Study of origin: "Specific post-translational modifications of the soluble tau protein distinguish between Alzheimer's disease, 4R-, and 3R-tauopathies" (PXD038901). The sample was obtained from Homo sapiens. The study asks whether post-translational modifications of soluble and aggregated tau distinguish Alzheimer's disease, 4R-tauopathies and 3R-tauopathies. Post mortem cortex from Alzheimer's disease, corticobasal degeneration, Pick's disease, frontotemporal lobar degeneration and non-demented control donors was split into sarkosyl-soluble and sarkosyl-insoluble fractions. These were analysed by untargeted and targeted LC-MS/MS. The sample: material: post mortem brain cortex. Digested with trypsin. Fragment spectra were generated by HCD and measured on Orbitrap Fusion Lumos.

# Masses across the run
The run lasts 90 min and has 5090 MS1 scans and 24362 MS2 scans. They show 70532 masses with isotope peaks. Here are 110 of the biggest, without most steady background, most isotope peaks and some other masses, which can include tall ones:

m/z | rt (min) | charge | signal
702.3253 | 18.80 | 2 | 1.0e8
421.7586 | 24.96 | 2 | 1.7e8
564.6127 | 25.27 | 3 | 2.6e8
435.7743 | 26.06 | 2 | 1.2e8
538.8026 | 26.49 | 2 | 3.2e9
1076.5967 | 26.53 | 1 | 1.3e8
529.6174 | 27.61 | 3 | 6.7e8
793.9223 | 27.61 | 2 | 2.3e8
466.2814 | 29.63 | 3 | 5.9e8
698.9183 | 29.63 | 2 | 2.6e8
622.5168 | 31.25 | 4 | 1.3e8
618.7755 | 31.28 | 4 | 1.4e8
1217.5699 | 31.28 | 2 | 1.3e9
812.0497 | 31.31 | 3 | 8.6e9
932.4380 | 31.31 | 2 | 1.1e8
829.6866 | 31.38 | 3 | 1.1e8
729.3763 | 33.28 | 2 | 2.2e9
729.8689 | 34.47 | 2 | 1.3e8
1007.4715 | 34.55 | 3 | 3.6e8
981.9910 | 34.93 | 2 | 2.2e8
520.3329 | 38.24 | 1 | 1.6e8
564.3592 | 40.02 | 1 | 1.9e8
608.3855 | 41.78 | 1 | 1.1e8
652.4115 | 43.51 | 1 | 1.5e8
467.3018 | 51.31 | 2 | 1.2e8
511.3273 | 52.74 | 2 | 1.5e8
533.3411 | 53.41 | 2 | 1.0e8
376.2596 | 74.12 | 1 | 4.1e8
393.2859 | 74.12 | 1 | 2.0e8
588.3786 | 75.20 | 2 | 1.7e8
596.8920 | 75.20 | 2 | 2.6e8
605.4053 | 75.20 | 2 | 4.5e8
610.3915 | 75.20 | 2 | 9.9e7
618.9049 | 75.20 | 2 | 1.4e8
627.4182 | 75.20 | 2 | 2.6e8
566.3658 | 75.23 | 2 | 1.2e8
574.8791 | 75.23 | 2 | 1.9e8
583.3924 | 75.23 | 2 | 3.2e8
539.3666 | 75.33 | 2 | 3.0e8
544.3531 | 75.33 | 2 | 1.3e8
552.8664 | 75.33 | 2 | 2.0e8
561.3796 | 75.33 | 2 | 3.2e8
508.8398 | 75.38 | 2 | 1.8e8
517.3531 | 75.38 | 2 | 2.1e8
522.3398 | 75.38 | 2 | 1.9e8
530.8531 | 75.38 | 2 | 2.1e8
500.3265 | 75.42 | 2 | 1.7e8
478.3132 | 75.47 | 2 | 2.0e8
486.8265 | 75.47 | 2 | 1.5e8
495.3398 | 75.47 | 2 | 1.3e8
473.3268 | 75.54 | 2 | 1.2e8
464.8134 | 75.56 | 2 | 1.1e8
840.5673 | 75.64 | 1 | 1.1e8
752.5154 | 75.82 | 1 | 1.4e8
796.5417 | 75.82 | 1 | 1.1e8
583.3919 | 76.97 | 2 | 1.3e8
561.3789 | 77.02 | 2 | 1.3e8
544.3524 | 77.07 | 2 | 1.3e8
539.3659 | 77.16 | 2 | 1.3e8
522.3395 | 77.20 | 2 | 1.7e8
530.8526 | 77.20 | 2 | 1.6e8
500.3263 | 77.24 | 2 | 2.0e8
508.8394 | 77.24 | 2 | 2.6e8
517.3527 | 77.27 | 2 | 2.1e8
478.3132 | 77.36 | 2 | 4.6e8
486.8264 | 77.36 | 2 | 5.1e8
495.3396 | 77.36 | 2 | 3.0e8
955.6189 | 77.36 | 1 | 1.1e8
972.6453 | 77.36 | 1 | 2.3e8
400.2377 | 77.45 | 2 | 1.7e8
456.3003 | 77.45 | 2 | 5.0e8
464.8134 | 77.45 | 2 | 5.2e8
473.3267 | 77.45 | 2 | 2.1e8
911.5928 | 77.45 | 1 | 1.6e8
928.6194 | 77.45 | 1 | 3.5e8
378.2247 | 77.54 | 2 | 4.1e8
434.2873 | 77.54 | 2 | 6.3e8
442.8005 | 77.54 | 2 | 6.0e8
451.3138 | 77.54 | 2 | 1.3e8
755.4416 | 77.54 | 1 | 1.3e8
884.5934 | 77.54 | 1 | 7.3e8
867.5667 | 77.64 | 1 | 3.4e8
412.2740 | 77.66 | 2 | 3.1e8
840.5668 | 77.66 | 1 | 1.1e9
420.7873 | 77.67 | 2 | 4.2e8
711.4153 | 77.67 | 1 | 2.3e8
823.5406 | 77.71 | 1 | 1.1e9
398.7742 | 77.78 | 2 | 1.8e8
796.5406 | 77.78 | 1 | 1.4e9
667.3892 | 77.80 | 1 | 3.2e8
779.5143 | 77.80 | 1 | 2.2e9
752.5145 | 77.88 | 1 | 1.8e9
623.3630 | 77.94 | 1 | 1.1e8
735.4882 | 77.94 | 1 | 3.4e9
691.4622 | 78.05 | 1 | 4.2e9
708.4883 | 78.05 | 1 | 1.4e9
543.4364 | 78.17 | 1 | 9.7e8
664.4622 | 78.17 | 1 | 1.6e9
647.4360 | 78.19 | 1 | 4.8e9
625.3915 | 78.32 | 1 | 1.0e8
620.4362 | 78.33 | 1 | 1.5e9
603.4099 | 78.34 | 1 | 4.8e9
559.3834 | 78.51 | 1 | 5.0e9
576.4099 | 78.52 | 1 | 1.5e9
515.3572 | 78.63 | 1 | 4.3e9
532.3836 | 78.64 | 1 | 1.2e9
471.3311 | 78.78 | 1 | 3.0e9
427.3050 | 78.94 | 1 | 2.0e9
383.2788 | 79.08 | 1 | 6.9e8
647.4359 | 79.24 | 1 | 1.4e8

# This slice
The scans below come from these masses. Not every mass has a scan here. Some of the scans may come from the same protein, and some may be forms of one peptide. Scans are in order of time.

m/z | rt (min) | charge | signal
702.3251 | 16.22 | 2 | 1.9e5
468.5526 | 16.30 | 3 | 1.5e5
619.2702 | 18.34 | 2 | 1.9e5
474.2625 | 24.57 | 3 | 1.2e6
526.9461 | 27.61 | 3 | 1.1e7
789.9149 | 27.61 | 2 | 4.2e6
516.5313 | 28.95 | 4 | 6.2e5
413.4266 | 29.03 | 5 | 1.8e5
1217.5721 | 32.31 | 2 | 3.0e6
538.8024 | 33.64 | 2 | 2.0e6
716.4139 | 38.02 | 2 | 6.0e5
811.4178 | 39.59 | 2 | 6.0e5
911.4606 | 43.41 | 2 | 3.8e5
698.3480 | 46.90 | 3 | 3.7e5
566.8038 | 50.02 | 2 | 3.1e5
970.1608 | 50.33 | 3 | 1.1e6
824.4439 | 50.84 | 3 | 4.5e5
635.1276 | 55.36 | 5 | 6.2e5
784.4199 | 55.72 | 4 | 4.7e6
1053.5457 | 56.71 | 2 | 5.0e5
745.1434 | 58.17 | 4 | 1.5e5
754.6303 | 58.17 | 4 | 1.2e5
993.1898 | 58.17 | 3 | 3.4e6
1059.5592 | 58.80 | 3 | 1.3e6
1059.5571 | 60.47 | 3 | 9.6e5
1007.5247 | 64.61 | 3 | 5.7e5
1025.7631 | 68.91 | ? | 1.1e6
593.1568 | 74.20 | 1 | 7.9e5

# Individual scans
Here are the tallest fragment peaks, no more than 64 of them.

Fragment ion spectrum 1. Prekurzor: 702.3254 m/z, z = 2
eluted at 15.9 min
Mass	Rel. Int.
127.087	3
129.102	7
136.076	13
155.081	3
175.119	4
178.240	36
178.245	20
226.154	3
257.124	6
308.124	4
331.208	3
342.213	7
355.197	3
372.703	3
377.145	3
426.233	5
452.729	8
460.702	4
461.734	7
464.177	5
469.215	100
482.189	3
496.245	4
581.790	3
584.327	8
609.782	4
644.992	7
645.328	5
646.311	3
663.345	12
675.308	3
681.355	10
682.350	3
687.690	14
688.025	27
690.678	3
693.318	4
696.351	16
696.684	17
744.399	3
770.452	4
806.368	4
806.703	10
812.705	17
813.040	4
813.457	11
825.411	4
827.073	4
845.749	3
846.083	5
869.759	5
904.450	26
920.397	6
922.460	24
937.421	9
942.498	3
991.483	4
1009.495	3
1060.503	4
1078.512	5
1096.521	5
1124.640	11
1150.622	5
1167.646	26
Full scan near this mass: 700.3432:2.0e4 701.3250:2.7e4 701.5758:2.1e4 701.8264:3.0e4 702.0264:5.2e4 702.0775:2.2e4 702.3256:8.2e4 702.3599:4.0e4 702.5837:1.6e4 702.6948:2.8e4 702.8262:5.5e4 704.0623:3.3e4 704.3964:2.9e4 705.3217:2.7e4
Assignment: SGYSSPGSPGTPGSR[Label:13C(6)15N(4)]
ID confidence: 90%
Runners-up: -
Protein: Microtubule-associated protein tau (MAPT, P10636)
Explained peaks: 136.076 imm(Y), 308.124 b3, 377.145 b4-18, 426.233 y4, 452.729 y10-18^2+, 461.734 y10^2+, 464.177 b5-18, 482.189 b5, 496.245 y11-18^2+, 663.345 y7-18, 681.355 y7, 693.318 precursor-18^2+, 825.411 y9, 904.450 y10-18, 922.460 y10, 991.483 y11-18, 1009.495 y11, 1078.512 y12-18, 1096.521 y12

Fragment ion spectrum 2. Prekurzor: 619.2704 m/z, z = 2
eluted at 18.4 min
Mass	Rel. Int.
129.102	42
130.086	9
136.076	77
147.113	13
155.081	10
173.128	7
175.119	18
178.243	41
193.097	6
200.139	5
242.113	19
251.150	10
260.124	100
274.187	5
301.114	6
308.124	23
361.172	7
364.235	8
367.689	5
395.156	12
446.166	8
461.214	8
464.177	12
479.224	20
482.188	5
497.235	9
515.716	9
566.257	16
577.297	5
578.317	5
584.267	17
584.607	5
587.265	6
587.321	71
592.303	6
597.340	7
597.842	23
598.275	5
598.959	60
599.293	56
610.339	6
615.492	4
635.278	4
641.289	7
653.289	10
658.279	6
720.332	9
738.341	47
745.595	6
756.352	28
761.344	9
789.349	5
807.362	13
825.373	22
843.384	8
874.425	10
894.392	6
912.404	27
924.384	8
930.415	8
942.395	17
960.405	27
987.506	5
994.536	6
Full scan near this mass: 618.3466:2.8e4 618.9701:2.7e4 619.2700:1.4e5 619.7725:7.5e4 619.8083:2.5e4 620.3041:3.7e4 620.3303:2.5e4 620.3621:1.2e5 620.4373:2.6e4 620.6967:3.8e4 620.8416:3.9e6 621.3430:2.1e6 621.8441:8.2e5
Relative to scan 1, this peptide measures about 166.11 Da lighter. The peaks in common include scan 1's b3 and b5. Moved by the same mass: scan 1's y4 to 260.124 (y3 here), y10 to 756.352 (y9 here), y11 to 843.384 (y10 here), y12 to 930.415 (y11 here).
Assignment: SGYSSPGSPGTPGS
ID confidence: 90%
Runners-up: -
Protein: Microtubule-associated protein tau (MAPT, P10636)
Explained peaks: 136.076 imm(Y), 155.081 PG internal, 242.113 y3-18, 260.124 y3, 308.124 b3, 361.172 y4, 395.156 b4, 464.177 b5-18, 482.188 b5, 497.235 y6-18, 584.267 y7-18, 641.289 y8-18, 738.341 y9-18, 756.352 y9, 825.373 y10-18, 843.384 y10, 912.404 y11-18, 930.415 y11, 960.405 b11-18

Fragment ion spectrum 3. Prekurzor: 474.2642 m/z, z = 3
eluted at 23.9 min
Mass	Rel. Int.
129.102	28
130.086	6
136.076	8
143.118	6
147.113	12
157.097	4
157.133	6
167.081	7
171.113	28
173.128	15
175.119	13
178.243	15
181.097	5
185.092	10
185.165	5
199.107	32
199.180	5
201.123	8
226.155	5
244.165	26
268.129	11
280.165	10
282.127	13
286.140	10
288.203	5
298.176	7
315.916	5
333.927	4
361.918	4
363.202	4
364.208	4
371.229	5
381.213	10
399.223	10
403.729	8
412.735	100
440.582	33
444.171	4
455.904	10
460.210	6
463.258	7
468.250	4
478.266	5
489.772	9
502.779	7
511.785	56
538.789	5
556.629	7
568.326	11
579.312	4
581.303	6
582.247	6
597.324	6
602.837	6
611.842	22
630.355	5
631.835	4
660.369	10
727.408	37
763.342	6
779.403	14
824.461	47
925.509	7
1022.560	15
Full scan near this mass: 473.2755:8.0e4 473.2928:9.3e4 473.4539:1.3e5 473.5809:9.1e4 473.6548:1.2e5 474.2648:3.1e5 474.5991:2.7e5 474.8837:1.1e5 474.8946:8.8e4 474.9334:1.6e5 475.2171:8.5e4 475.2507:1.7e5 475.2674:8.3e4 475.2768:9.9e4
Assignment: TPSLPTPPTREPK
ID confidence: 99%
Runners-up: -
Protein: Microtubule-associated protein tau (MAPT, P10636)
Explained peaks: 129.102 y1-18, 130.086 y1-17, 147.113 y1, 157.097 PS-28 internal, 167.081 PS-18 internal, 171.113 a2, 173.128 SL-28 internal, 181.097 b2-18, 185.092 PS internal, 199.107 b2, 201.123 SL internal, 226.155 y2-18, 244.165 y2, 268.129 b3-18, 280.165 PSL-18 internal, 286.140 b3, 298.176 PSL internal, 364.208 y6^2+, 371.229 a4, 381.213 b4-18, 399.223 b4, 403.729 y7-18^2+, 412.735 y7^2+, 440.582 y12^3+, 463.258 y8^2+, 478.266 b5-18, 502.779 y9-18^2+, 511.785 y9^2+, 568.326 y10^2+, 579.312 b6-18, 581.303 PPTRE internal, 597.324 b6, 602.837 y11-18^2+, 611.842 y11^2+, 630.355 y5, 660.369 y12^2+, 727.408 y6, 824.461 y7, 925.509 y8, 1022.560 y9

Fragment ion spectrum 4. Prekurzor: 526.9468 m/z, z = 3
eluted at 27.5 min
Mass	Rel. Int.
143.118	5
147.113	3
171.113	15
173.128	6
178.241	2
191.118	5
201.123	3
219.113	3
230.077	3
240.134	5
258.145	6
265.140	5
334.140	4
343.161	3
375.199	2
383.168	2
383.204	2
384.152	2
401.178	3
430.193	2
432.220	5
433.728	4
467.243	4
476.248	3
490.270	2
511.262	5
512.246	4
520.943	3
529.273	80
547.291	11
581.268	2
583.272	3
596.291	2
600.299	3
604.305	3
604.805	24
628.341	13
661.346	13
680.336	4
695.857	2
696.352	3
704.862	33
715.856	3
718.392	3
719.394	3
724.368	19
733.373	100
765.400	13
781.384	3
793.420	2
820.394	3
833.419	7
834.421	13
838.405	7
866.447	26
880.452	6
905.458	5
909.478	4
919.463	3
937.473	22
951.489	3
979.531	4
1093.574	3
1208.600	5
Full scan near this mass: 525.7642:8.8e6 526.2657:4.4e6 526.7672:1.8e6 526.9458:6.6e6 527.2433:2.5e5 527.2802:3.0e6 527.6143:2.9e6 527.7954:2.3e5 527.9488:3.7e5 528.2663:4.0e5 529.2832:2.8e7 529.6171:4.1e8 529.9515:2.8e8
Assignment: IGSLDNITHVPGGGNK
ID confidence: 99%
Runners-up: -
Protein: Microtubule-associated protein tau (MAPT, P10636)
Explained peaks: 143.118 a2, 147.113 y1, 171.113 b2, 173.128 SL-28 internal, 201.123 SL internal, 230.077 DN internal, 240.134 b3-18, 258.145 b3, 265.140 y6^2+, 343.161 LDN internal, 375.199 y4, 383.168 PGGGN internal, 383.204 y8^2+, 430.193 SLDN internal, 432.220 y5, 433.728 y9^2+, 467.243 b9-18^2+, 476.248 b9^2+, 490.270 y10^2+, 512.246 y6-17, 520.943 precursor-18^3+, 529.273 y6, 547.291 y11^2+, 583.272 b6-17, 596.291 y12-17^2+, 600.299 b6, 604.805 y12^2+, 628.341 y7, 661.346 y13^2+, 695.857 y14-18^2+, 696.352 b7-17, 704.862 y14^2+, 724.368 y15-18^2+, 733.373 y15^2+, 765.400 y8, 866.447 y9, 951.489 b9, 979.531 y10, 1093.574 y11, 1208.600 y12

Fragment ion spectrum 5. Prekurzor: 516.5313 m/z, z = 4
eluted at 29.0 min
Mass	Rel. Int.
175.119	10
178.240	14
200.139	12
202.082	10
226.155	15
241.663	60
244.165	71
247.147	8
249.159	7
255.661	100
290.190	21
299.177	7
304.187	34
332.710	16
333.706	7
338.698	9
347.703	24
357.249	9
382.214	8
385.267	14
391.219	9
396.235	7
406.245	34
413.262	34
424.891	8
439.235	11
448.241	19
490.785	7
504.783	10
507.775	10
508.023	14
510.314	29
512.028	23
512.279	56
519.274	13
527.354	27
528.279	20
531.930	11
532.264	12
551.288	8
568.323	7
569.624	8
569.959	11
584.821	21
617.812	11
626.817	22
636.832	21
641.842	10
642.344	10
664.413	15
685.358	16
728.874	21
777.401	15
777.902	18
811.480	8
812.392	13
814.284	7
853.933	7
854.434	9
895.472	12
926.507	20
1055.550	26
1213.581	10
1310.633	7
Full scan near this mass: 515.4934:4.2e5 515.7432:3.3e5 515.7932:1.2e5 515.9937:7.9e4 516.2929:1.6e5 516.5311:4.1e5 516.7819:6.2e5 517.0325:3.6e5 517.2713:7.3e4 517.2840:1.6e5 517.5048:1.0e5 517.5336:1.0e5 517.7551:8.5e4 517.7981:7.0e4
Assignment: KRGAPPSSNIEDFHGLLPK
ID confidence: 99%
Runners-up: -
Protein: Matrin-3 (MATR3, P43243)
Explained peaks: 202.082 SN internal, 226.155 y2-18, 244.165 y2, 247.147 b5-17^2+, 255.661 b5^2+, 304.187 b6^2+, 332.710 y6^2+, 338.698 b7-18^2+, 347.703 b7^2+, 357.249 y3, 382.214 b8-18^2+, 385.267 a4, 391.219 b8^2+, 396.235 b4-17, 406.245 y7^2+, 413.262 b4, 439.235 b9-18^2+, 448.241 b9^2+, 504.783 b10^2+, 510.314 b5, 512.028 precursor-18^4+, 512.279 precursor-17^4+, 519.274 y9-18^2+, 527.354 y5, 528.279 y9^2+, 531.930 b15^3+, 532.264 b15^3+ M+1, 569.624 b16^3+, 569.959 b16^3+ M+1, 584.821 y10^2+, 617.812 b12-18^2+, 626.817 b12^2+, 641.842 y11^2+, 642.344 y11^2+ M+1, 664.413 y6, 685.358 y12^2+, 728.874 y13^2+, 777.401 y14^2+, 777.902 y14^2+ M+1, 811.480 y7, 853.933 b16^2+, 854.434 b16^2+ M+1, 895.472 b9, 926.507 y8, 1055.550 y9

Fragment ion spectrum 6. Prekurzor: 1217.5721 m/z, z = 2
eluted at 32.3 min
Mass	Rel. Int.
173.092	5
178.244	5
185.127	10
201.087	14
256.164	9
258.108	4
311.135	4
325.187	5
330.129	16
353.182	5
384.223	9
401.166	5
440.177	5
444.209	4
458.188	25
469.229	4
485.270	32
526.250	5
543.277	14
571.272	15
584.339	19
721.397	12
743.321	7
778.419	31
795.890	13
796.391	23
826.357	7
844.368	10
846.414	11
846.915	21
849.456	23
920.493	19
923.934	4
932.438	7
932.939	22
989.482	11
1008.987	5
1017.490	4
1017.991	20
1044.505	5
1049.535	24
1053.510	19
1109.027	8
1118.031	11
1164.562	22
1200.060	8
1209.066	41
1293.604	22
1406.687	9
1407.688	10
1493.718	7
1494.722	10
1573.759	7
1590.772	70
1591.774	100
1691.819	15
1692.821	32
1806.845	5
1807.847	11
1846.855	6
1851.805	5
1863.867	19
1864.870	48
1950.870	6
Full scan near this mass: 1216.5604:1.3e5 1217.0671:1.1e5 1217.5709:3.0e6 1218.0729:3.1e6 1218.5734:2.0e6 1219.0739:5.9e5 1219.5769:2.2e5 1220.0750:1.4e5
Assignment: AEEAGIGDTPSLEDEAAGHVTQAR[Label:13C(6)15N(4)]
ID confidence: 99%
Runners-up: -
Protein: a variant or close relative of Microtubule-associated protein tau (MAPT, P10636)
Explained peaks: 173.092 a2, 185.127 y1, 201.087 b2, 256.164 y2, 258.108 EAG internal, 330.129 b3, 384.223 y3, 401.166 b4, 440.177 b5-18, 458.188 b5, 485.270 y4, 543.277 a6, 571.272 b6, 584.339 y5, 721.397 y6, 743.321 b8, 778.419 y7, 795.890 y15^2+, 796.391 y15^2+ M+1, 826.357 b9-18, 844.368 b9, 846.414 y16^2+, 846.915 y16^2+ M+1, 849.456 y8, 920.493 y9, 932.438 y18^2+, 1008.987 y20-17^2+, 1017.490 y20^2+, 1044.505 y21-17^2+, 1049.535 y10, 1109.027 y22-17^2+, 1164.562 y11, 1209.066 precursor-17^2+, 1293.604 y12, 1406.687 y13, 1407.688 y13 M+1, 1493.718 y14, 1494.722 y14 M+1, 1573.759 y15-17, 1590.772 y15, 1591.774 y15 M+1, 1691.819 y16, 1806.845 y17, 1846.855 y18-17, 1863.867 y18

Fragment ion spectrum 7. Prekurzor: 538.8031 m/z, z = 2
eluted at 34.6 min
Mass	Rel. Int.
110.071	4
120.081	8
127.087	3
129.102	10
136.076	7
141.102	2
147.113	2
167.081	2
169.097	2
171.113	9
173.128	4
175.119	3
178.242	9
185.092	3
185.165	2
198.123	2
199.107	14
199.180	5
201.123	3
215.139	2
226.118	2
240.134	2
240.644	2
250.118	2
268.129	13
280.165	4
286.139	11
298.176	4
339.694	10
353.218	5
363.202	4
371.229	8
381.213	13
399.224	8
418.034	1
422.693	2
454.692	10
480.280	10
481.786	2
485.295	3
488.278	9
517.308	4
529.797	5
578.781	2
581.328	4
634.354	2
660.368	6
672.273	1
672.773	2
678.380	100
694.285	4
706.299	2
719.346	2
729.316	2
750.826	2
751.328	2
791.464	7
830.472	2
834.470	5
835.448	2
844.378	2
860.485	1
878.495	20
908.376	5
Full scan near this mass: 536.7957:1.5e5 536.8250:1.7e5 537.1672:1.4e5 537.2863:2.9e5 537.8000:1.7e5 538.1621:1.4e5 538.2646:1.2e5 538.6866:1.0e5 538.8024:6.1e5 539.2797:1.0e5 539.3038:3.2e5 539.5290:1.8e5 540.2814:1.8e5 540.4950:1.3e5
Against scan 3, the neutral mass is about 344.18 Da lighter. Shared peaks include that scan's b2, b3 and b4. Moved by the same mass, divided by the ion's charge: scan 3's y7 to 480.280 (y4 here), y8 to 581.328 (y5 here), y9 to 678.380 (y6 here), y9^2+ to 339.694 (y6^2+ here), y12^2+ to 488.278 (y9^2+ here).
Assignment: TPSLPTPPTR[Label:13C(6)15N(4)]
ID confidence: 99%
Runners-up: -
Protein: Microtubule-associated protein tau (MAPT, P10636)
Explained peaks: 167.081 PS-18 internal, 171.113 a2, 173.128 SL-28 internal, 185.092 PS internal, 199.107 b2, 201.123 SL internal, 268.129 b3-18, 280.165 PSL-18 internal, 286.139 b3, 298.176 PSL internal, 339.694 y6^2+, 371.229 a4, 381.213 b4-18, 399.224 b4, 480.280 y4, 488.278 y9^2+, 529.797 precursor-18^2+, 581.328 y5, 660.368 y6-18, 678.380 y6, 791.464 y7, 860.485 y8-18, 878.495 y8

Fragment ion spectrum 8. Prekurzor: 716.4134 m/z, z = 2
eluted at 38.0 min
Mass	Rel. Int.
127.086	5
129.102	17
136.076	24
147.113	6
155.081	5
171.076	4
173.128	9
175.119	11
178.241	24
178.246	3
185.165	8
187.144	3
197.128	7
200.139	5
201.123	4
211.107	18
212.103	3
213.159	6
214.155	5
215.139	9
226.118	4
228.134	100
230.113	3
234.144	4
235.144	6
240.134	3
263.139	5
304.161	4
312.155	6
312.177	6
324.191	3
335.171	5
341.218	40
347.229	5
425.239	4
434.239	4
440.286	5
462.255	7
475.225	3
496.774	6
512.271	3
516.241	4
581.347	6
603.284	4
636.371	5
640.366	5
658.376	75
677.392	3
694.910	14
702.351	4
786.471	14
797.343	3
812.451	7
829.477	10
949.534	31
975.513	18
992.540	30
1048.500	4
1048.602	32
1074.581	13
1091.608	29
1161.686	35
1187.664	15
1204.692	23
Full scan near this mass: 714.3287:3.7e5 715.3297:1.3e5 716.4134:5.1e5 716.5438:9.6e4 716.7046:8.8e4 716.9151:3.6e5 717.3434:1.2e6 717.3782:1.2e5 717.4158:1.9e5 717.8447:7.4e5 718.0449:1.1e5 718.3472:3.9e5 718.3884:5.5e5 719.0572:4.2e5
Assignment: VQIVYK[Carbamyl]PVDLSK
ID confidence: 90%
Runners-up: -
Protein: Microtubule-associated protein tau (MAPT, P10636)
Explained peaks: 129.102 y1-18, 136.076 imm(Y), 147.113 y1, 173.128 LS-28 internal, 185.165 IV-28 internal, 197.128 PV internal, 200.139 a2, 201.123 LS internal, 211.107 b2-17, 213.159 IV internal, 228.134 b2, 234.144 y2, 235.144 VY-28 internal, 263.139 VY internal, 312.155 PVD internal, 324.191 b3-17, 335.171 YK[Carbamyl] internal, 341.218 b3, 347.229 y3, 425.239 PVDL internal, 434.239 VYK[Carbamyl] internal, 440.286 b4, 462.255 y4, 496.774 y8^2+, 512.271 PVDLS internal, 640.366 y6-18, 658.376 y6, 812.451 y7-17, 829.477 y7, 975.513 y8-17, 992.540 y8, 1074.581 y9-17, 1091.608 y9, 1187.664 y10-17, 1204.692 y10

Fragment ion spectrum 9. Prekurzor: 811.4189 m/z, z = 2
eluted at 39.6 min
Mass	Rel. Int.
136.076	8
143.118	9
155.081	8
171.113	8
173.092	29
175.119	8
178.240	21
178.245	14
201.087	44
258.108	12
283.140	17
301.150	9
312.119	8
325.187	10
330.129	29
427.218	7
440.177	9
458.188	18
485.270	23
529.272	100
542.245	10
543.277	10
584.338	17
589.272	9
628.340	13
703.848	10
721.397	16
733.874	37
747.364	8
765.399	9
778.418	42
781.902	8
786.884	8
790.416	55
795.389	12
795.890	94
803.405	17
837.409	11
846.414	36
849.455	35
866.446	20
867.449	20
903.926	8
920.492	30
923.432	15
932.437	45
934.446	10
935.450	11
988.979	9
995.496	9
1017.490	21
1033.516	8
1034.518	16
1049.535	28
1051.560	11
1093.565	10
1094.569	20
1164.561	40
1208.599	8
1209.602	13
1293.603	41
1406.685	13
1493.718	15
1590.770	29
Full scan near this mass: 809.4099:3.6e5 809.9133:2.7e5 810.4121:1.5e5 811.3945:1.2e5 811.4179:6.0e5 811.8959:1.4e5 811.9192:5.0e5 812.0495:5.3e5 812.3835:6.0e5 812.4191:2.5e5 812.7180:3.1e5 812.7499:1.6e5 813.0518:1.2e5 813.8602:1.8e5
Assignment: [Carbamyl]-IGSLDNITHVPGGGNK
ID confidence: 25%
Runners-up: -
Protein: Microtubule-associated protein tau (MAPT, P10636), if the peptide is right
Explained peaks: 283.140 b3-18, 301.150 b3, 529.272 y6, 628.340 y7, 765.399 y8, 866.446 y9, 867.449 y9 M+1, 1093.565 b10, 1208.599 y12

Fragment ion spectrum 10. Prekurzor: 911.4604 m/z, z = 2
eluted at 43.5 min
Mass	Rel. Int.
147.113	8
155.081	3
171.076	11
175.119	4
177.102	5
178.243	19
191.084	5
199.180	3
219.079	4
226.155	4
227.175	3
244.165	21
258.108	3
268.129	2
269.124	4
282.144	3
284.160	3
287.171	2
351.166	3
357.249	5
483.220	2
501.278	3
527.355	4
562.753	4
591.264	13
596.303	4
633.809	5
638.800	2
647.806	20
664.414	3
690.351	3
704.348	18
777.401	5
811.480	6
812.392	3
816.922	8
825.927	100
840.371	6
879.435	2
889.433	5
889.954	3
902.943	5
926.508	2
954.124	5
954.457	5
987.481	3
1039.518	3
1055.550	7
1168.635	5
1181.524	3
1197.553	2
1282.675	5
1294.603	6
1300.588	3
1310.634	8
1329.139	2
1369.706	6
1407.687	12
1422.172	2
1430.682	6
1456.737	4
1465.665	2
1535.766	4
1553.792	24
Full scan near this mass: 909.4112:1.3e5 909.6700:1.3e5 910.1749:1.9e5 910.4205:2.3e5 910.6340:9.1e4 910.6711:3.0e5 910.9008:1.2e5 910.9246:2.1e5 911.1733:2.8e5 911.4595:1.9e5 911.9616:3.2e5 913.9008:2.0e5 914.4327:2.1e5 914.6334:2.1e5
Against scan 5, this peptide measures about 241.19 Da lighter. Shared peaks include scan 5's y2, y3, y5, y6, y7, y8, y9 and y14^2+. Shifted by that mass: that scan's b5 to 269.124 (b3 here).
Assignment: [Carbamyl]-GAPPSSNIEDFHGLLPK
ID confidence: 85%
Runners-up: -
Protein: Matrin-3 (MATR3, P43243)
Explained peaks: 147.113 y1, 199.180 LL-28 internal, 226.155 y2-18, 227.175 LL internal, 244.165 y2, 269.124 b3, 282.144 PPS internal, 357.249 y3, 483.220 PPSSN internal, 527.355 y5, 596.303 PPSSNI internal, 664.414 y6, 777.401 y14^2+, 811.480 y7, 816.922 y15-18^2+, 825.927 y15^2+, 902.943 precursor-17^2+, 926.508 y8, 1055.550 y9, 1168.635 y10, 1282.675 y11, 1369.706 y12, 1456.737 y13, 1465.665 b14, 1553.792 y14

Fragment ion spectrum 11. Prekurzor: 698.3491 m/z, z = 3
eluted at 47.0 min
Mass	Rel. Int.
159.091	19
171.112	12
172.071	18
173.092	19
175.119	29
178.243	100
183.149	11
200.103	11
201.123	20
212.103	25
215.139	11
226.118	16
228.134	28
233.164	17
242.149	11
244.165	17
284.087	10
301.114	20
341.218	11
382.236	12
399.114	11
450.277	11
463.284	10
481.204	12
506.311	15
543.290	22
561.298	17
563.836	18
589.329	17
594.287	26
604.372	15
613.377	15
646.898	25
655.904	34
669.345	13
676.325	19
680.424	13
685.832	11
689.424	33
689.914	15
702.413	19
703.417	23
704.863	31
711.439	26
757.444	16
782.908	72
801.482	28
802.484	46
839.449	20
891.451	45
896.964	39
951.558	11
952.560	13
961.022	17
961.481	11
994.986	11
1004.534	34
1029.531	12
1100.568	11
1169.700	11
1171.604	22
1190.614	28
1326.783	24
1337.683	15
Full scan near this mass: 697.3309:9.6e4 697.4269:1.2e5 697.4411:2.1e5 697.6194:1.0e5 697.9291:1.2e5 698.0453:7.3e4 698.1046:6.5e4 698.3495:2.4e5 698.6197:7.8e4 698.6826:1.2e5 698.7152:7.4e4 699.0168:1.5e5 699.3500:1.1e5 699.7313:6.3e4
Assignment: NGEDLGVAFWISKDSLADR
ID confidence: 99%
Runners-up: -
Protein: Heterogeneous nuclear ribonucleoprotein U-like protein 2 (HNRNPUL2, Q1KMD3)
Explained peaks: 159.091 imm(W), 172.071 b2, 175.119 y1, 228.134 GVA internal, 284.087 b3-17, 301.114 b3, 341.218 LGVA internal, 399.114 b4-17, 543.290 y5-18, 561.298 y5, 669.345 y11^2+, 676.325 y6, 704.863 y12^2+, 782.908 y14^2+, 839.449 y15^2+, 891.451 y8, 896.964 y16^2+, 961.481 y17^2+, 1004.534 y9, 1190.614 y10, 1337.683 y11

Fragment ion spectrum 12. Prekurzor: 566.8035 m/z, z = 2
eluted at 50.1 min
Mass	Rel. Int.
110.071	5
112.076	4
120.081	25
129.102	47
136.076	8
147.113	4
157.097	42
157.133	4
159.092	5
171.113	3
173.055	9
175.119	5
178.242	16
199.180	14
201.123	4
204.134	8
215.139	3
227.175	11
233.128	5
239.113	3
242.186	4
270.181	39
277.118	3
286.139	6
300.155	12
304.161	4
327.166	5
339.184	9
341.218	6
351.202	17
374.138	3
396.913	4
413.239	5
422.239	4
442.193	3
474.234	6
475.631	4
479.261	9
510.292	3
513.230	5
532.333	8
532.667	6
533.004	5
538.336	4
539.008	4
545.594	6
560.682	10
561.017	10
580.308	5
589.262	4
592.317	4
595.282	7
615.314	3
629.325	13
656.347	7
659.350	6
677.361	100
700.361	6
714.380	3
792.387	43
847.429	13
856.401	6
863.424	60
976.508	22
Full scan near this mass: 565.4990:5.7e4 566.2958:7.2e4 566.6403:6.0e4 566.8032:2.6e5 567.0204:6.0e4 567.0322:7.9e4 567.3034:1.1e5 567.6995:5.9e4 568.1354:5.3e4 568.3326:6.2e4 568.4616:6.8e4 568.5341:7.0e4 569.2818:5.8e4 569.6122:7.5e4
Assignment: [Carbamyl]-LLADPTGAFGK
ID confidence: 85%
Runners-up: -
Protein: Peroxiredoxin-5, mitochondrial (PRDX5, P30044)
Explained peaks: 120.081 imm(F), 129.102 a1, 147.113 y1, 157.097 b1, 204.134 y2, 242.186 a2, 270.181 b2, 300.155 LAD internal, 327.166 PTGA internal, 339.184 y7^2+, 341.218 b3, 351.202 y3, 422.239 y4, 474.234 PTGAF internal, 479.261 y5, 580.308 y6, 659.350 y7-18, 677.361 y7, 792.387 y8, 863.424 y9, 976.508 y10

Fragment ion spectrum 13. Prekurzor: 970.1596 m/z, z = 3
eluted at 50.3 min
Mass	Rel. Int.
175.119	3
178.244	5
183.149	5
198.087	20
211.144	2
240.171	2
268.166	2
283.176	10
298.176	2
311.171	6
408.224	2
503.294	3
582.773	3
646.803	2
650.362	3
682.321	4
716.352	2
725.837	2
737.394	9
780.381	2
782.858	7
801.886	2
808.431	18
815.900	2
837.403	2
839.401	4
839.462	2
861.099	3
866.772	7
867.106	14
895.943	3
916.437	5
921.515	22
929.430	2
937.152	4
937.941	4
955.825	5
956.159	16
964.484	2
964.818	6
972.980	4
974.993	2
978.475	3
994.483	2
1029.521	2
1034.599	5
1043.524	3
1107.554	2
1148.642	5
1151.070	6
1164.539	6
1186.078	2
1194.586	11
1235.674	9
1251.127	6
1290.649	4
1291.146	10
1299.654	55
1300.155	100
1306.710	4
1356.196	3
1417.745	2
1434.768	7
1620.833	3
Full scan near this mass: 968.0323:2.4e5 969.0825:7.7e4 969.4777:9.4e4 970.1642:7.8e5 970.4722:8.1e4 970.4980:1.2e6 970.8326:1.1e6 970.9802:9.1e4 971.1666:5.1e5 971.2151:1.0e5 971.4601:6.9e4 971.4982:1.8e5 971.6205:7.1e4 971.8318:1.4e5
Assignment: [Carbamyl]-GPLPLSSQHRGDADQASNILASFGLSAR
ID confidence: 85%
Runners-up: -
Protein: Matrin-3 (MATR3, P43243)
Explained peaks: 175.119 y1, 183.149 PL-28 internal, 198.087 b2, 211.144 PL internal, 283.176 a3, 298.176 PLS internal, 311.171 b3, 408.224 b4, 503.294 y5, 650.362 y6, 737.394 y7, 801.886 b15^2+, 808.431 y8, 837.403 b16^2+, 866.772 y25^3+, 867.106 y25^3+ M+1, 921.515 y9, 929.430 b18-17^2+, 937.941 b18^2+, 964.484 precursor-17^3+, 964.818 precursor-17^3+ M+1, 974.993 y19^2+, 994.483 b19^2+, 1034.599 y10, 1043.524 y20^2+, 1107.554 y21^2+, 1148.642 y11, 1151.070 y22^2+, 1186.078 y23-17^2+, 1194.586 y23^2+, 1235.674 y12, 1251.127 y24^2+, 1290.649 y25-18^2+, 1291.146 y25-17^2+, 1299.654 y25^2+, 1300.155 y25^2+ M+1, 1306.710 y13, 1356.196 y26^2+, 1417.745 y14-17, 1434.768 y14, 1620.833 y16

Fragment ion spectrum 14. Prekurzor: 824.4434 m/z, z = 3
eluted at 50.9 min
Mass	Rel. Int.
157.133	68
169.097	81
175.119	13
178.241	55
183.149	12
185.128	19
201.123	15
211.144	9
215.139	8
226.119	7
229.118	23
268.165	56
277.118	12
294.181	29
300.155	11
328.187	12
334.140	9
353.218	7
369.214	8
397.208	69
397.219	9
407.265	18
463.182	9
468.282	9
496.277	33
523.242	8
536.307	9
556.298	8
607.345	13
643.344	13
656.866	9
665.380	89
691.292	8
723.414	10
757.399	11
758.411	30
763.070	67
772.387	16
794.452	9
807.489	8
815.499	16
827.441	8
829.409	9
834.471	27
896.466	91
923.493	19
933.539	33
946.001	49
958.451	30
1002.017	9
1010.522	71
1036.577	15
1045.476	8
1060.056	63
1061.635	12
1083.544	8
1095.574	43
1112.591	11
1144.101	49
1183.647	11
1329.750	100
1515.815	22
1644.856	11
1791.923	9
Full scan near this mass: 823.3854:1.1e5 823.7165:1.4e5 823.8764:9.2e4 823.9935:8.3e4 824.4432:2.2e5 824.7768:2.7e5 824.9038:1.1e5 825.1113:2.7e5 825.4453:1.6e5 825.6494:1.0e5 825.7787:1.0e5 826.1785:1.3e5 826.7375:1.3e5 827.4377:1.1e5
Assignment: AIPAVEVFEGEPGNKVNLAELFK
ID confidence: 99%
Runners-up: -
Protein: Peroxiredoxin-5, mitochondrial (PRDX5, P30044)
Explained peaks: 157.133 a2, 169.097 PA internal, 183.149 IP-28 internal, 185.128 b2, 201.123 VE-28 internal, 211.144 IP internal, 229.118 VE internal, 268.165 PAV internal, 277.118 FE internal, 294.181 y2, 300.155 AVE internal, 328.187 VEV internal, 334.140 FEG internal, 353.218 b4, 397.208 PAVE internal, 397.219 PGNK internal, 407.265 y3, 463.182 FEGE internal, 496.277 PAVEV internal, 536.307 y4, 607.345 y5, 643.344 PAVEVF internal, 656.866 y12-17^2+, 665.380 y12^2+, 758.411 y14^2+, 763.070 y21^3+, 834.471 y7, 896.466 y16^2+, 933.539 y8, 946.001 y17^2+, 1002.017 y18-17^2+, 1010.522 y18^2+, 1060.056 y19^2+, 1061.635 y9, 1095.574 y20^2+, 1144.101 y21^2+, 1329.750 y12, 1515.815 y14, 1644.856 y15, 1791.923 y16

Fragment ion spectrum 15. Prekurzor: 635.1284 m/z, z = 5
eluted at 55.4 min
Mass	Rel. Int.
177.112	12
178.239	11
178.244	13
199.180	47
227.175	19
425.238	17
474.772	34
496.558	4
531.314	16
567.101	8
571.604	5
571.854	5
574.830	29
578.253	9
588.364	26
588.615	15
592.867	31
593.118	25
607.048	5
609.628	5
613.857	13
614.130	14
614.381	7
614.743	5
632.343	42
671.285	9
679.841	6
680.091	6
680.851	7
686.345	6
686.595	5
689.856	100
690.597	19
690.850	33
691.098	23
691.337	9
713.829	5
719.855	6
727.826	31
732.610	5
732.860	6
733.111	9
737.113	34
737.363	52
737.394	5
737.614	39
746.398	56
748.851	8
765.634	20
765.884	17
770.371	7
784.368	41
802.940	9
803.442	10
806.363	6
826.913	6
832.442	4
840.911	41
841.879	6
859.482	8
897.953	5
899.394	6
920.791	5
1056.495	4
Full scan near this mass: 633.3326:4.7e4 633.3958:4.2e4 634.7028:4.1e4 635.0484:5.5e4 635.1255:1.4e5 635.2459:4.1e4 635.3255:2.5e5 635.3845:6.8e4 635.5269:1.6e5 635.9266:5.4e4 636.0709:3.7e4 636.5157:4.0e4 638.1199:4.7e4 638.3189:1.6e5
Assignment: LLADPTGAFGKETDLLLDDSLVSIFGNRR with a potassium ion in place of a proton (+37.956 Da); the site is not settled
ID confidence: 40%
Runners-up: -
Protein: Peroxiredoxin-5, mitochondrial (PRDX5, P30044), if the peptide is right
Explained peaks: 199.180 a2, 227.175 b2, 425.238 y7^2+, 474.772 y8^2+, 531.314 y9^2+, 574.830 y10^2+, 632.343 y11^2+, 680.851 y12-18^2+, 689.856 y12^2+, 727.826 b14^2+, 737.394 y13-18^2+, 746.398 y13^2+, 784.368 b15^2+, 802.940 y14^2+, 803.442 y14^2+ M+1, 832.442 y7-17, 840.911 b16^2+, 859.482 y15^2+

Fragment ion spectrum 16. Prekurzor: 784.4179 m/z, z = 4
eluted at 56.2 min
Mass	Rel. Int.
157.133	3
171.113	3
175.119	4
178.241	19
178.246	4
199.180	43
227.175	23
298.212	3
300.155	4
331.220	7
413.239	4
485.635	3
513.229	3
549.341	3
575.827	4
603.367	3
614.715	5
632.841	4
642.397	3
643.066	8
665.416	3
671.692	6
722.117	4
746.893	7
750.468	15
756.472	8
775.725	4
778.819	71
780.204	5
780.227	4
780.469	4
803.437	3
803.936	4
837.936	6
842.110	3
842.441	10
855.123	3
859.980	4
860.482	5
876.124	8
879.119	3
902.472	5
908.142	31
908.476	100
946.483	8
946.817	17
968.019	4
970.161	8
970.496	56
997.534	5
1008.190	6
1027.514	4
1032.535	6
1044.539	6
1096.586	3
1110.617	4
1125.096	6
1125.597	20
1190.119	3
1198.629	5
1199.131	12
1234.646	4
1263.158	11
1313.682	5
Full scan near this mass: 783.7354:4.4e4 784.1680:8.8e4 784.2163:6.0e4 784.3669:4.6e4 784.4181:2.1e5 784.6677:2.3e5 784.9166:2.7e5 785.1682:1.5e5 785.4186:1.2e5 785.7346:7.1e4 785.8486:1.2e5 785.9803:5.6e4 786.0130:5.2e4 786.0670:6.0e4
Assignment: LLADPTGAFGKETDLLLDDSLVSIFGN[Deamidated]RR
ID confidence: 95%
Runners-up: -
Protein: Peroxiredoxin-5, mitochondrial (PRDX5, P30044)
Explained peaks: 175.119 y1, 199.180 a2, 227.175 b2, 298.212 b3, 300.155 LAD internal, 331.220 y2, 413.239 b4, 632.841 y11^2+, 746.893 y13^2+, 803.437 y14^2+, 803.936 y14^2+ M+1, 842.110 y23^3+, 859.980 y15^2+, 860.482 y15^2+ M+1, 908.142 y25^3+, 908.476 y16-18^2+, 946.483 y26^3+, 946.817 y26^3+ M+1, 968.019 y17^2+, 970.161 y27^3+, 1032.535 y18^2+, 1096.586 y19^2+, 1125.096 y20^2+, 1190.119 y21-17^2+, 1198.629 y21^2+, 1199.131 y21^2+ M+1, 1234.646 b24-17^2+

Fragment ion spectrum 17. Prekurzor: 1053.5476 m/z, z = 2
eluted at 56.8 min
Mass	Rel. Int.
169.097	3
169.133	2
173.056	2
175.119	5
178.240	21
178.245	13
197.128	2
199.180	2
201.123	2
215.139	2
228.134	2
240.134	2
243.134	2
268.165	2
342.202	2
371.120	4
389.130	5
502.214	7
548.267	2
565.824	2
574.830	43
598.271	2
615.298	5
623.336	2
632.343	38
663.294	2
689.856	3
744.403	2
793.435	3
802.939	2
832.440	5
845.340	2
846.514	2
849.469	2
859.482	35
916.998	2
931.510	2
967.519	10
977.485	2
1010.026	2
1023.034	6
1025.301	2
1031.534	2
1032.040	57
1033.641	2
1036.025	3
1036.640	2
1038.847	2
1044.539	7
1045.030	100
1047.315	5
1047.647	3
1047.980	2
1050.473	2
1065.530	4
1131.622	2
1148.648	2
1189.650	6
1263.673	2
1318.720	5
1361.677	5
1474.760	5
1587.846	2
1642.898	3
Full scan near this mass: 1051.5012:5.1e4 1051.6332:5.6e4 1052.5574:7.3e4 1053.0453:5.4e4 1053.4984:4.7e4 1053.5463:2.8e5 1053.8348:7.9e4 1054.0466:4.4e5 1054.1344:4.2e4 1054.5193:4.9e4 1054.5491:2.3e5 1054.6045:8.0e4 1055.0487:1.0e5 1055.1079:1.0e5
Assignment: [Carbamyl]-ETDLLLDDSLVSIFGNRR
ID confidence: 85%
Runners-up: -
Protein: Peroxiredoxin-5, mitochondrial (PRDX5, P30044)
Explained peaks: 173.056 b1, 175.119 y1, 201.123 SL internal, 342.202 DLL internal, 371.120 b3-18, 389.130 b3, 502.214 b4, 565.824 y10-18^2+, 574.830 y10^2+, 615.298 b5, 623.336 y11-18^2+, 632.343 y11^2+, 689.856 y12^2+, 802.939 y14^2+, 832.440 y7-17, 849.469 y7, 859.482 y15^2+, 916.998 y16^2+, 931.510 y8-17, 967.519 y17^2+, 1044.539 precursor-18^2+, 1045.030 precursor-17^2+, 1131.622 y10-17, 1148.648 y10, 1263.673 y11, 1361.677 y12-17, 1474.760 y13-17, 1587.846 y14-17

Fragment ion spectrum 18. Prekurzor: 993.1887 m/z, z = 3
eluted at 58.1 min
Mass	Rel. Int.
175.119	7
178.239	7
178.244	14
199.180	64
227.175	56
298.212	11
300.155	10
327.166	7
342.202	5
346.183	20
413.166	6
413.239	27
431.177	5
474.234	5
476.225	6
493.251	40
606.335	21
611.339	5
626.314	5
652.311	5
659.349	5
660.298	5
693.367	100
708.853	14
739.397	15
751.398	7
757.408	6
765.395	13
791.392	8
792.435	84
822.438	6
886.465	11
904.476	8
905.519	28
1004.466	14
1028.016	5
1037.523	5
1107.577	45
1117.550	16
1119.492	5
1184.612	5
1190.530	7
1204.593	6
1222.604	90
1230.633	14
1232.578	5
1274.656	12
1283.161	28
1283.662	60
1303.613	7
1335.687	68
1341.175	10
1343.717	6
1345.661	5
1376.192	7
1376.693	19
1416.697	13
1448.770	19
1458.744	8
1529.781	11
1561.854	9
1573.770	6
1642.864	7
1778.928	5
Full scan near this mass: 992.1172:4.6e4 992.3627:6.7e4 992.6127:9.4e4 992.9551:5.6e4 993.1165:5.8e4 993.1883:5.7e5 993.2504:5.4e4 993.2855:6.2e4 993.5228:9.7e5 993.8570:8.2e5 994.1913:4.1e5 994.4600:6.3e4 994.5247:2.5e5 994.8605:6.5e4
Against scan 16, this peptide measures about 157.10 Da lighter. Recurring here: scan 16's b2, b3, b4 and y1.
Assignment: LLADPTGAFGKETDLLLDDSLVSIFGNR
ID confidence: 99%
Runners-up: -
Protein: Peroxiredoxin-5, mitochondrial (PRDX5, P30044)
Explained peaks: 175.119 y1, 199.180 a2, 227.175 b2, 298.212 b3, 300.155 LAD internal, 327.166 PTGA internal, 342.202 DLL internal, 346.183 y3, 413.239 b4, 431.177 LDDS internal, 474.234 PTGAF internal, 476.225 y4-17, 493.251 y4, 606.335 y5, 611.339 b6, 693.367 y6, 708.853 b14^2+, 739.397 b8, 765.395 b15^2+, 792.435 y7, 886.465 b9, 905.519 y8, 1028.016 b20-18^2+, 1107.577 y10, 1204.593 y11-18, 1222.604 y11, 1274.656 y24-17^2+, 1283.161 y24^2+, 1283.662 b13-18, 1335.687 y12, 1376.192 y26^2+, 1376.693 y26^2+ M+1, 1416.697 b14, 1448.770 y13, 1529.781 b15, 1561.854 y14, 1642.864 b16

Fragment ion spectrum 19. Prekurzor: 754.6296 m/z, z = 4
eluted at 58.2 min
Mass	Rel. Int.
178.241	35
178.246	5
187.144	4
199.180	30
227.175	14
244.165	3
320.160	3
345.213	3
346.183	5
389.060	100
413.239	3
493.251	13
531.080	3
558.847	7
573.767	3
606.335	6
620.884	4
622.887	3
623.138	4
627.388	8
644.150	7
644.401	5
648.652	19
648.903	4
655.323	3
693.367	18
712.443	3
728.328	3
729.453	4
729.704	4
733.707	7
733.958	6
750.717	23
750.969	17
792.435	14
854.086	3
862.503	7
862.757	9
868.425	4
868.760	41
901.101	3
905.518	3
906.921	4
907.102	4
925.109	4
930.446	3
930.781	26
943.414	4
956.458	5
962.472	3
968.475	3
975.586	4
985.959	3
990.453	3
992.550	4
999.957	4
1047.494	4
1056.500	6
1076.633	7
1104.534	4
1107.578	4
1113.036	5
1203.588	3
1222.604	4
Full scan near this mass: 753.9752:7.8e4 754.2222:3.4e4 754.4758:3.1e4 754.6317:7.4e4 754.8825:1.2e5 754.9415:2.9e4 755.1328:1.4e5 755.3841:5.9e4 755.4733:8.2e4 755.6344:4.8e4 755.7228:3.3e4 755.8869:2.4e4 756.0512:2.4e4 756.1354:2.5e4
Assignment: LLADPTGAFGKETDLLLDDSLVSIFGNR with a calcium ion in place of two protons (+37.947 Da); the site is not settled
ID confidence: 40%
Runners-up: -
Protein: Peroxiredoxin-5, mitochondrial (PRDX5, P30044), if the peptide is right
Explained peaks: 199.180 a2, 227.175 b2, 346.183 y3, 413.239 b4, 493.251 y4, 606.335 y5, 693.367 y6, 792.435 y7, 868.425 y24^3+, 905.518 y8, 930.446 y26^3+, 992.550 y9, 1107.578 y10, 1222.604 y11

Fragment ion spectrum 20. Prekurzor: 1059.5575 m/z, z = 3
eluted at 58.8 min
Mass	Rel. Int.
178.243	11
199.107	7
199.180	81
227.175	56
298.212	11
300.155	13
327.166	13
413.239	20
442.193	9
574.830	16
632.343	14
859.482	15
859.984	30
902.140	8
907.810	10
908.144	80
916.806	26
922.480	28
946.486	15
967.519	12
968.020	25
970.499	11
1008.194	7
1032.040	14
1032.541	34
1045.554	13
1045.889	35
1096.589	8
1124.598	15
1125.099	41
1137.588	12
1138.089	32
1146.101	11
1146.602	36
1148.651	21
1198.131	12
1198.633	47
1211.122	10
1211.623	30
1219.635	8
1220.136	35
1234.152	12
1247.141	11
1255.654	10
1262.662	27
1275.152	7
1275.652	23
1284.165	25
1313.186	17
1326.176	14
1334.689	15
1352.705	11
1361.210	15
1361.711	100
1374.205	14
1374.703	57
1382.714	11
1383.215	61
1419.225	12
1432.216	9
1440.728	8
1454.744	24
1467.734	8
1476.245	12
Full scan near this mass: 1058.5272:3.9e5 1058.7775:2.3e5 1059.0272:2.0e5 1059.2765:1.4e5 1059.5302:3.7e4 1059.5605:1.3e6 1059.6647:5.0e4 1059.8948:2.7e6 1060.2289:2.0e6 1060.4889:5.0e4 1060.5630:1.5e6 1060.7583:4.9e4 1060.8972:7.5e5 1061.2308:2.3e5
Assignment: LLADPTGAFGK[Carbamyl]ETDLLLDDSLVSIFGNRR
ID confidence: 30%
Runners-up: -
Protein: Peroxiredoxin-5, mitochondrial (PRDX5, P30044), if the peptide is right
Explained peaks: 199.180 a2, 227.175 b2, 298.212 b3, 300.155 LAD internal, 327.166 PTGA internal, 413.239 b4, 574.830 y10^2+, 632.343 y11^2+, 859.482 y15^2+, 859.984 y15^2+ M+1, 967.519 y17^2+, 968.020 y17^2+ M+1, 1032.040 y18^2+, 1032.541 y18^2+ M+1, 1137.588 y20-17^2+, 1138.089 y20-17^2+ M+1, 1146.101 y20^2+, 1148.651 y10, 1211.122 y21-17^2+, 1219.635 y21^2+, 1255.654 b24-18^2+, 1275.152 y23-17^2+, 1374.205 y25-17^2+, 1382.714 y25^2+

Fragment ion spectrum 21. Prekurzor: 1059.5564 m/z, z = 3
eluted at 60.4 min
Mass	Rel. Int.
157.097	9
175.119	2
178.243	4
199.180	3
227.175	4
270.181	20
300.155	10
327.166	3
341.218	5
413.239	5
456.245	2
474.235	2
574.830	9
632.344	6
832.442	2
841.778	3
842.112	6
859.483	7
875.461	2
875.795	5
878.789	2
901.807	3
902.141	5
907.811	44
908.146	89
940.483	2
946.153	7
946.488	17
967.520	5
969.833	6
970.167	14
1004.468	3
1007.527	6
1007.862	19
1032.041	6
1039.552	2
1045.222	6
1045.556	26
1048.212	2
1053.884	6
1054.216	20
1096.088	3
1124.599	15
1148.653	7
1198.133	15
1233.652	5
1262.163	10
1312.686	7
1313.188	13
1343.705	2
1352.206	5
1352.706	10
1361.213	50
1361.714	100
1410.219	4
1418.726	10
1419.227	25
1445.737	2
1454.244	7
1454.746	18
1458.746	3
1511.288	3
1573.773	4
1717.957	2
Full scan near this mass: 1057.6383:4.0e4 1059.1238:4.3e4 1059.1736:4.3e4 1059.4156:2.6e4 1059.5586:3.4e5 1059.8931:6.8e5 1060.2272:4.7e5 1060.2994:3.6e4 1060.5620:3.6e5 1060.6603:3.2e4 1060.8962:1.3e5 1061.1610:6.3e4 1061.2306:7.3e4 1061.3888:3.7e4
Against scan 17, this peptide measures about 1070.57 Da heavier. The peaks in common include scan 17's y1, y10, y10^2+, y11^2+, y15^2+ and y17^2+.
Assignment: [Carbamyl]-LLADPTGAFGKETDLLLDDSLVSIFGNRR
ID confidence: 80%
Runners-up: -
Protein: Peroxiredoxin-5, mitochondrial (PRDX5, P30044), if the peptide is right
Explained peaks: 157.097 b1, 175.119 y1, 270.181 b2, 300.155 LAD internal, 327.166 PTGA internal, 341.218 b3, 456.245 b4, 474.235 PTGAF internal, 574.830 y10^2+, 632.344 y11^2+, 832.442 y7-17, 859.483 y15^2+, 946.153 y26^3+, 946.488 y26^3+ M+1, 967.520 y17^2+, 969.833 y27^3+, 970.167 y27^3+ M+1, 1007.527 y28^3+, 1007.862 y28^3+ M+1, 1032.041 y18^2+, 1053.884 precursor-17^3+, 1054.216 precursor-17^3+ M+1, 1096.088 y19^2+, 1124.599 y20^2+, 1148.653 y10, 1198.133 y21^2+, 1233.652 y22^2+, 1262.163 y23^2+, 1312.686 y24^2+, 1313.188 y24^2+ M+1, 1352.206 y25-18^2+, 1352.706 y25-17^2+, 1361.213 y25^2+, 1361.714 y25^2+ M+1, 1410.219 y26-17^2+, 1418.726 y26^2+, 1419.227 y26^2+ M+1, 1445.737 y27-17^2+, 1454.244 y27^2+, 1454.746 y27^2+ M+1, 1717.957 y15

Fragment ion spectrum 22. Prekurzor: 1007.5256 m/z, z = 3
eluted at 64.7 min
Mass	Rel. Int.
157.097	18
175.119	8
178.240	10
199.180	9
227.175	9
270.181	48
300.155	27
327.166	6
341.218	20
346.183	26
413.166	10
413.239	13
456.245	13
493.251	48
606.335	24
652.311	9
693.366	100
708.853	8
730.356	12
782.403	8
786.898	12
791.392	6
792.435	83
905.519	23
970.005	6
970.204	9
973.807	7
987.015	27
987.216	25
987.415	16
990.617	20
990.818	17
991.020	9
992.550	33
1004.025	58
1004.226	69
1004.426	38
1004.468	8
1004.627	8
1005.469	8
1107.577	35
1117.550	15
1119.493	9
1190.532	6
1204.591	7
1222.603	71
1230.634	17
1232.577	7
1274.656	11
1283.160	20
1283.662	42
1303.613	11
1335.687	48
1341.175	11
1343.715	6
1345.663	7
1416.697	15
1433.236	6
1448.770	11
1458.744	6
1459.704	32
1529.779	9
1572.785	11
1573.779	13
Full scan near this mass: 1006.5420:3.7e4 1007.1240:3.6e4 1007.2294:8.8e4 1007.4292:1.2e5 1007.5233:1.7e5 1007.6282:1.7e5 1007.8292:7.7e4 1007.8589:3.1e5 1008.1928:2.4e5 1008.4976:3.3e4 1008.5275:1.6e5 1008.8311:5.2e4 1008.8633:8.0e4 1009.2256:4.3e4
Against scan 18, this peptide measures about 43.01 Da heavier. Recurring here: that scan's y6, y7, y8, y10, y11, y12, y13 and y24^2+. Moved by the same mass: that scan's b2 to 270.181, b3 to 341.218, b4 to 456.245, b8 to 782.403, b14 to 1459.704.
Assignment: [Carbamyl]-LLADPTGAFGKETDLLLDDSLVSIFGNR
ID confidence: 85%
Runners-up: -
Protein: Peroxiredoxin-5, mitochondrial (PRDX5, P30044)
Explained peaks: 157.097 b1, 175.119 y1, 199.180 LL-28 internal, 227.175 LL internal, 270.181 b2, 300.155 LAD internal, 327.166 PTGA internal, 341.218 b3, 346.183 y3, 456.245 b4, 493.251 y4, 606.335 y5, 693.366 y6, 730.356 b14^2+, 782.403 b8, 786.898 b15^2+, 792.435 y7, 905.519 y8, 992.550 y9, 1107.577 y10, 1204.591 y11-18, 1222.603 y11, 1274.656 y24-17^2+, 1283.160 y24^2+, 1283.662 y24^2+ M+1, 1335.687 y12, 1448.770 y13, 1459.704 b14, 1572.785 b15, 1573.779 b15 M+1

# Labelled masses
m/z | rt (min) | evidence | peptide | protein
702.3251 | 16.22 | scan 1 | SGYSSPGSPGTPGSR[Label:13C(6)15N(4)] | MAPT
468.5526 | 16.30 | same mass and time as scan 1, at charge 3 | SGYSSPGSPGTPGSR[Label:13C(6)15N(4)] | MAPT
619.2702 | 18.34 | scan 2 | SGYSSPGSPGTPGS | MAPT
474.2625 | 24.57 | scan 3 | TPSLPTPPTREPK | MAPT
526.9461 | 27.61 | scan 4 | IGSLDNITHVPGGGNK | MAPT
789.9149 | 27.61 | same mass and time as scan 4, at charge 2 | IGSLDNITHVPGGGNK | MAPT
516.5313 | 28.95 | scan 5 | KRGAPPSSNIEDFHGLLPK | MATR3
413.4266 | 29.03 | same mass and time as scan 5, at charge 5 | KRGAPPSSNIEDFHGLLPK | MATR3
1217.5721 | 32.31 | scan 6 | AEEAGIGDTPSLEDEAAGHVTQAR[Label:13C(6)15N(4)] | a variant or close relative of MAPT
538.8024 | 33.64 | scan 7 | TPSLPTPPTR[Label:13C(6)15N(4)] | MAPT
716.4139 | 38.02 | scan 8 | VQIVYK[Carbamyl]PVDLSK | MAPT
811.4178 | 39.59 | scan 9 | [Carbamyl]-IGSLDNITHVPGGGNK (only a guess) | MAPT, if the peptide is right
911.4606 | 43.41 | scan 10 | [Carbamyl]-GAPPSSNIEDFHGLLPK | MATR3
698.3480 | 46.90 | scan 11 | NGEDLGVAFWISKDSLADR | HNRNPUL2
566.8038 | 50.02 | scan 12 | [Carbamyl]-LLADPTGAFGK | PRDX5
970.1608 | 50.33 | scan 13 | [Carbamyl]-GPLPLSSQHRGDADQASNILASFGLSAR | MATR3
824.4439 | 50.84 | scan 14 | AIPAVEVFEGEPGNKVNLAELFK | PRDX5
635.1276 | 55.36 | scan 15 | LLADPTGAFGKETDLLLDDSLVSIFGNRR with a potassium ion in place of a proton (+37.956 Da) (unlocalised) (only a guess) | PRDX5, if the peptide is right
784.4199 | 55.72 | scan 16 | LLADPTGAFGKETDLLLDDSLVSIFGN[Deamidated]RR | PRDX5
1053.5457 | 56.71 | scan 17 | [Carbamyl]-ETDLLLDDSLVSIFGNRR | PRDX5
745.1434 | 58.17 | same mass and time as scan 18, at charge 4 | LLADPTGAFGKETDLLLDDSLVSIFGNR | PRDX5
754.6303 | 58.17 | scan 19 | LLADPTGAFGKETDLLLDDSLVSIFGNR with a calcium ion in place of two protons (+37.947 Da) (unlocalised) (only a guess) | PRDX5, if the peptide is right
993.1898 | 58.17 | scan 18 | LLADPTGAFGKETDLLLDDSLVSIFGNR | PRDX5
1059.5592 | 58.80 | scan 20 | LLADPTGAFGK[Carbamyl]ETDLLLDDSLVSIFGNRR (only a guess) | PRDX5, if the peptide is right
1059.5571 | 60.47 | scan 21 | [Carbamyl]-LLADPTGAFGKETDLLLDDSLVSIFGNRR (uncertain) | PRDX5, if the peptide is right
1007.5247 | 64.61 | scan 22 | [Carbamyl]-LLADPTGAFGKETDLLLDDSLVSIFGNR | PRDX5
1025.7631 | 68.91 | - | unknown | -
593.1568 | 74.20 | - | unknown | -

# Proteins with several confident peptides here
- Scans 1, 2, 3, 4, 6, 7 and 8: 7 peptides of Microtubule-associated protein tau (MAPT, P10636) or of its close relatives. Scan 9 may belong here too.
- Scans 5, 10 and 13: 3 peptides of Matrin-3 (MATR3, P43243). These scans cover residues 93-120 and 269-287 of its 847 residues.
- Scans 12, 14, 16, 17, 18 and 22: 5 peptides of Peroxiredoxin-5, mitochondrial (PRDX5, P30044). These scans cover residues 61-83 and 149-177 of its 214 residues. Scans 15, 19, 20 and 21 may belong here too.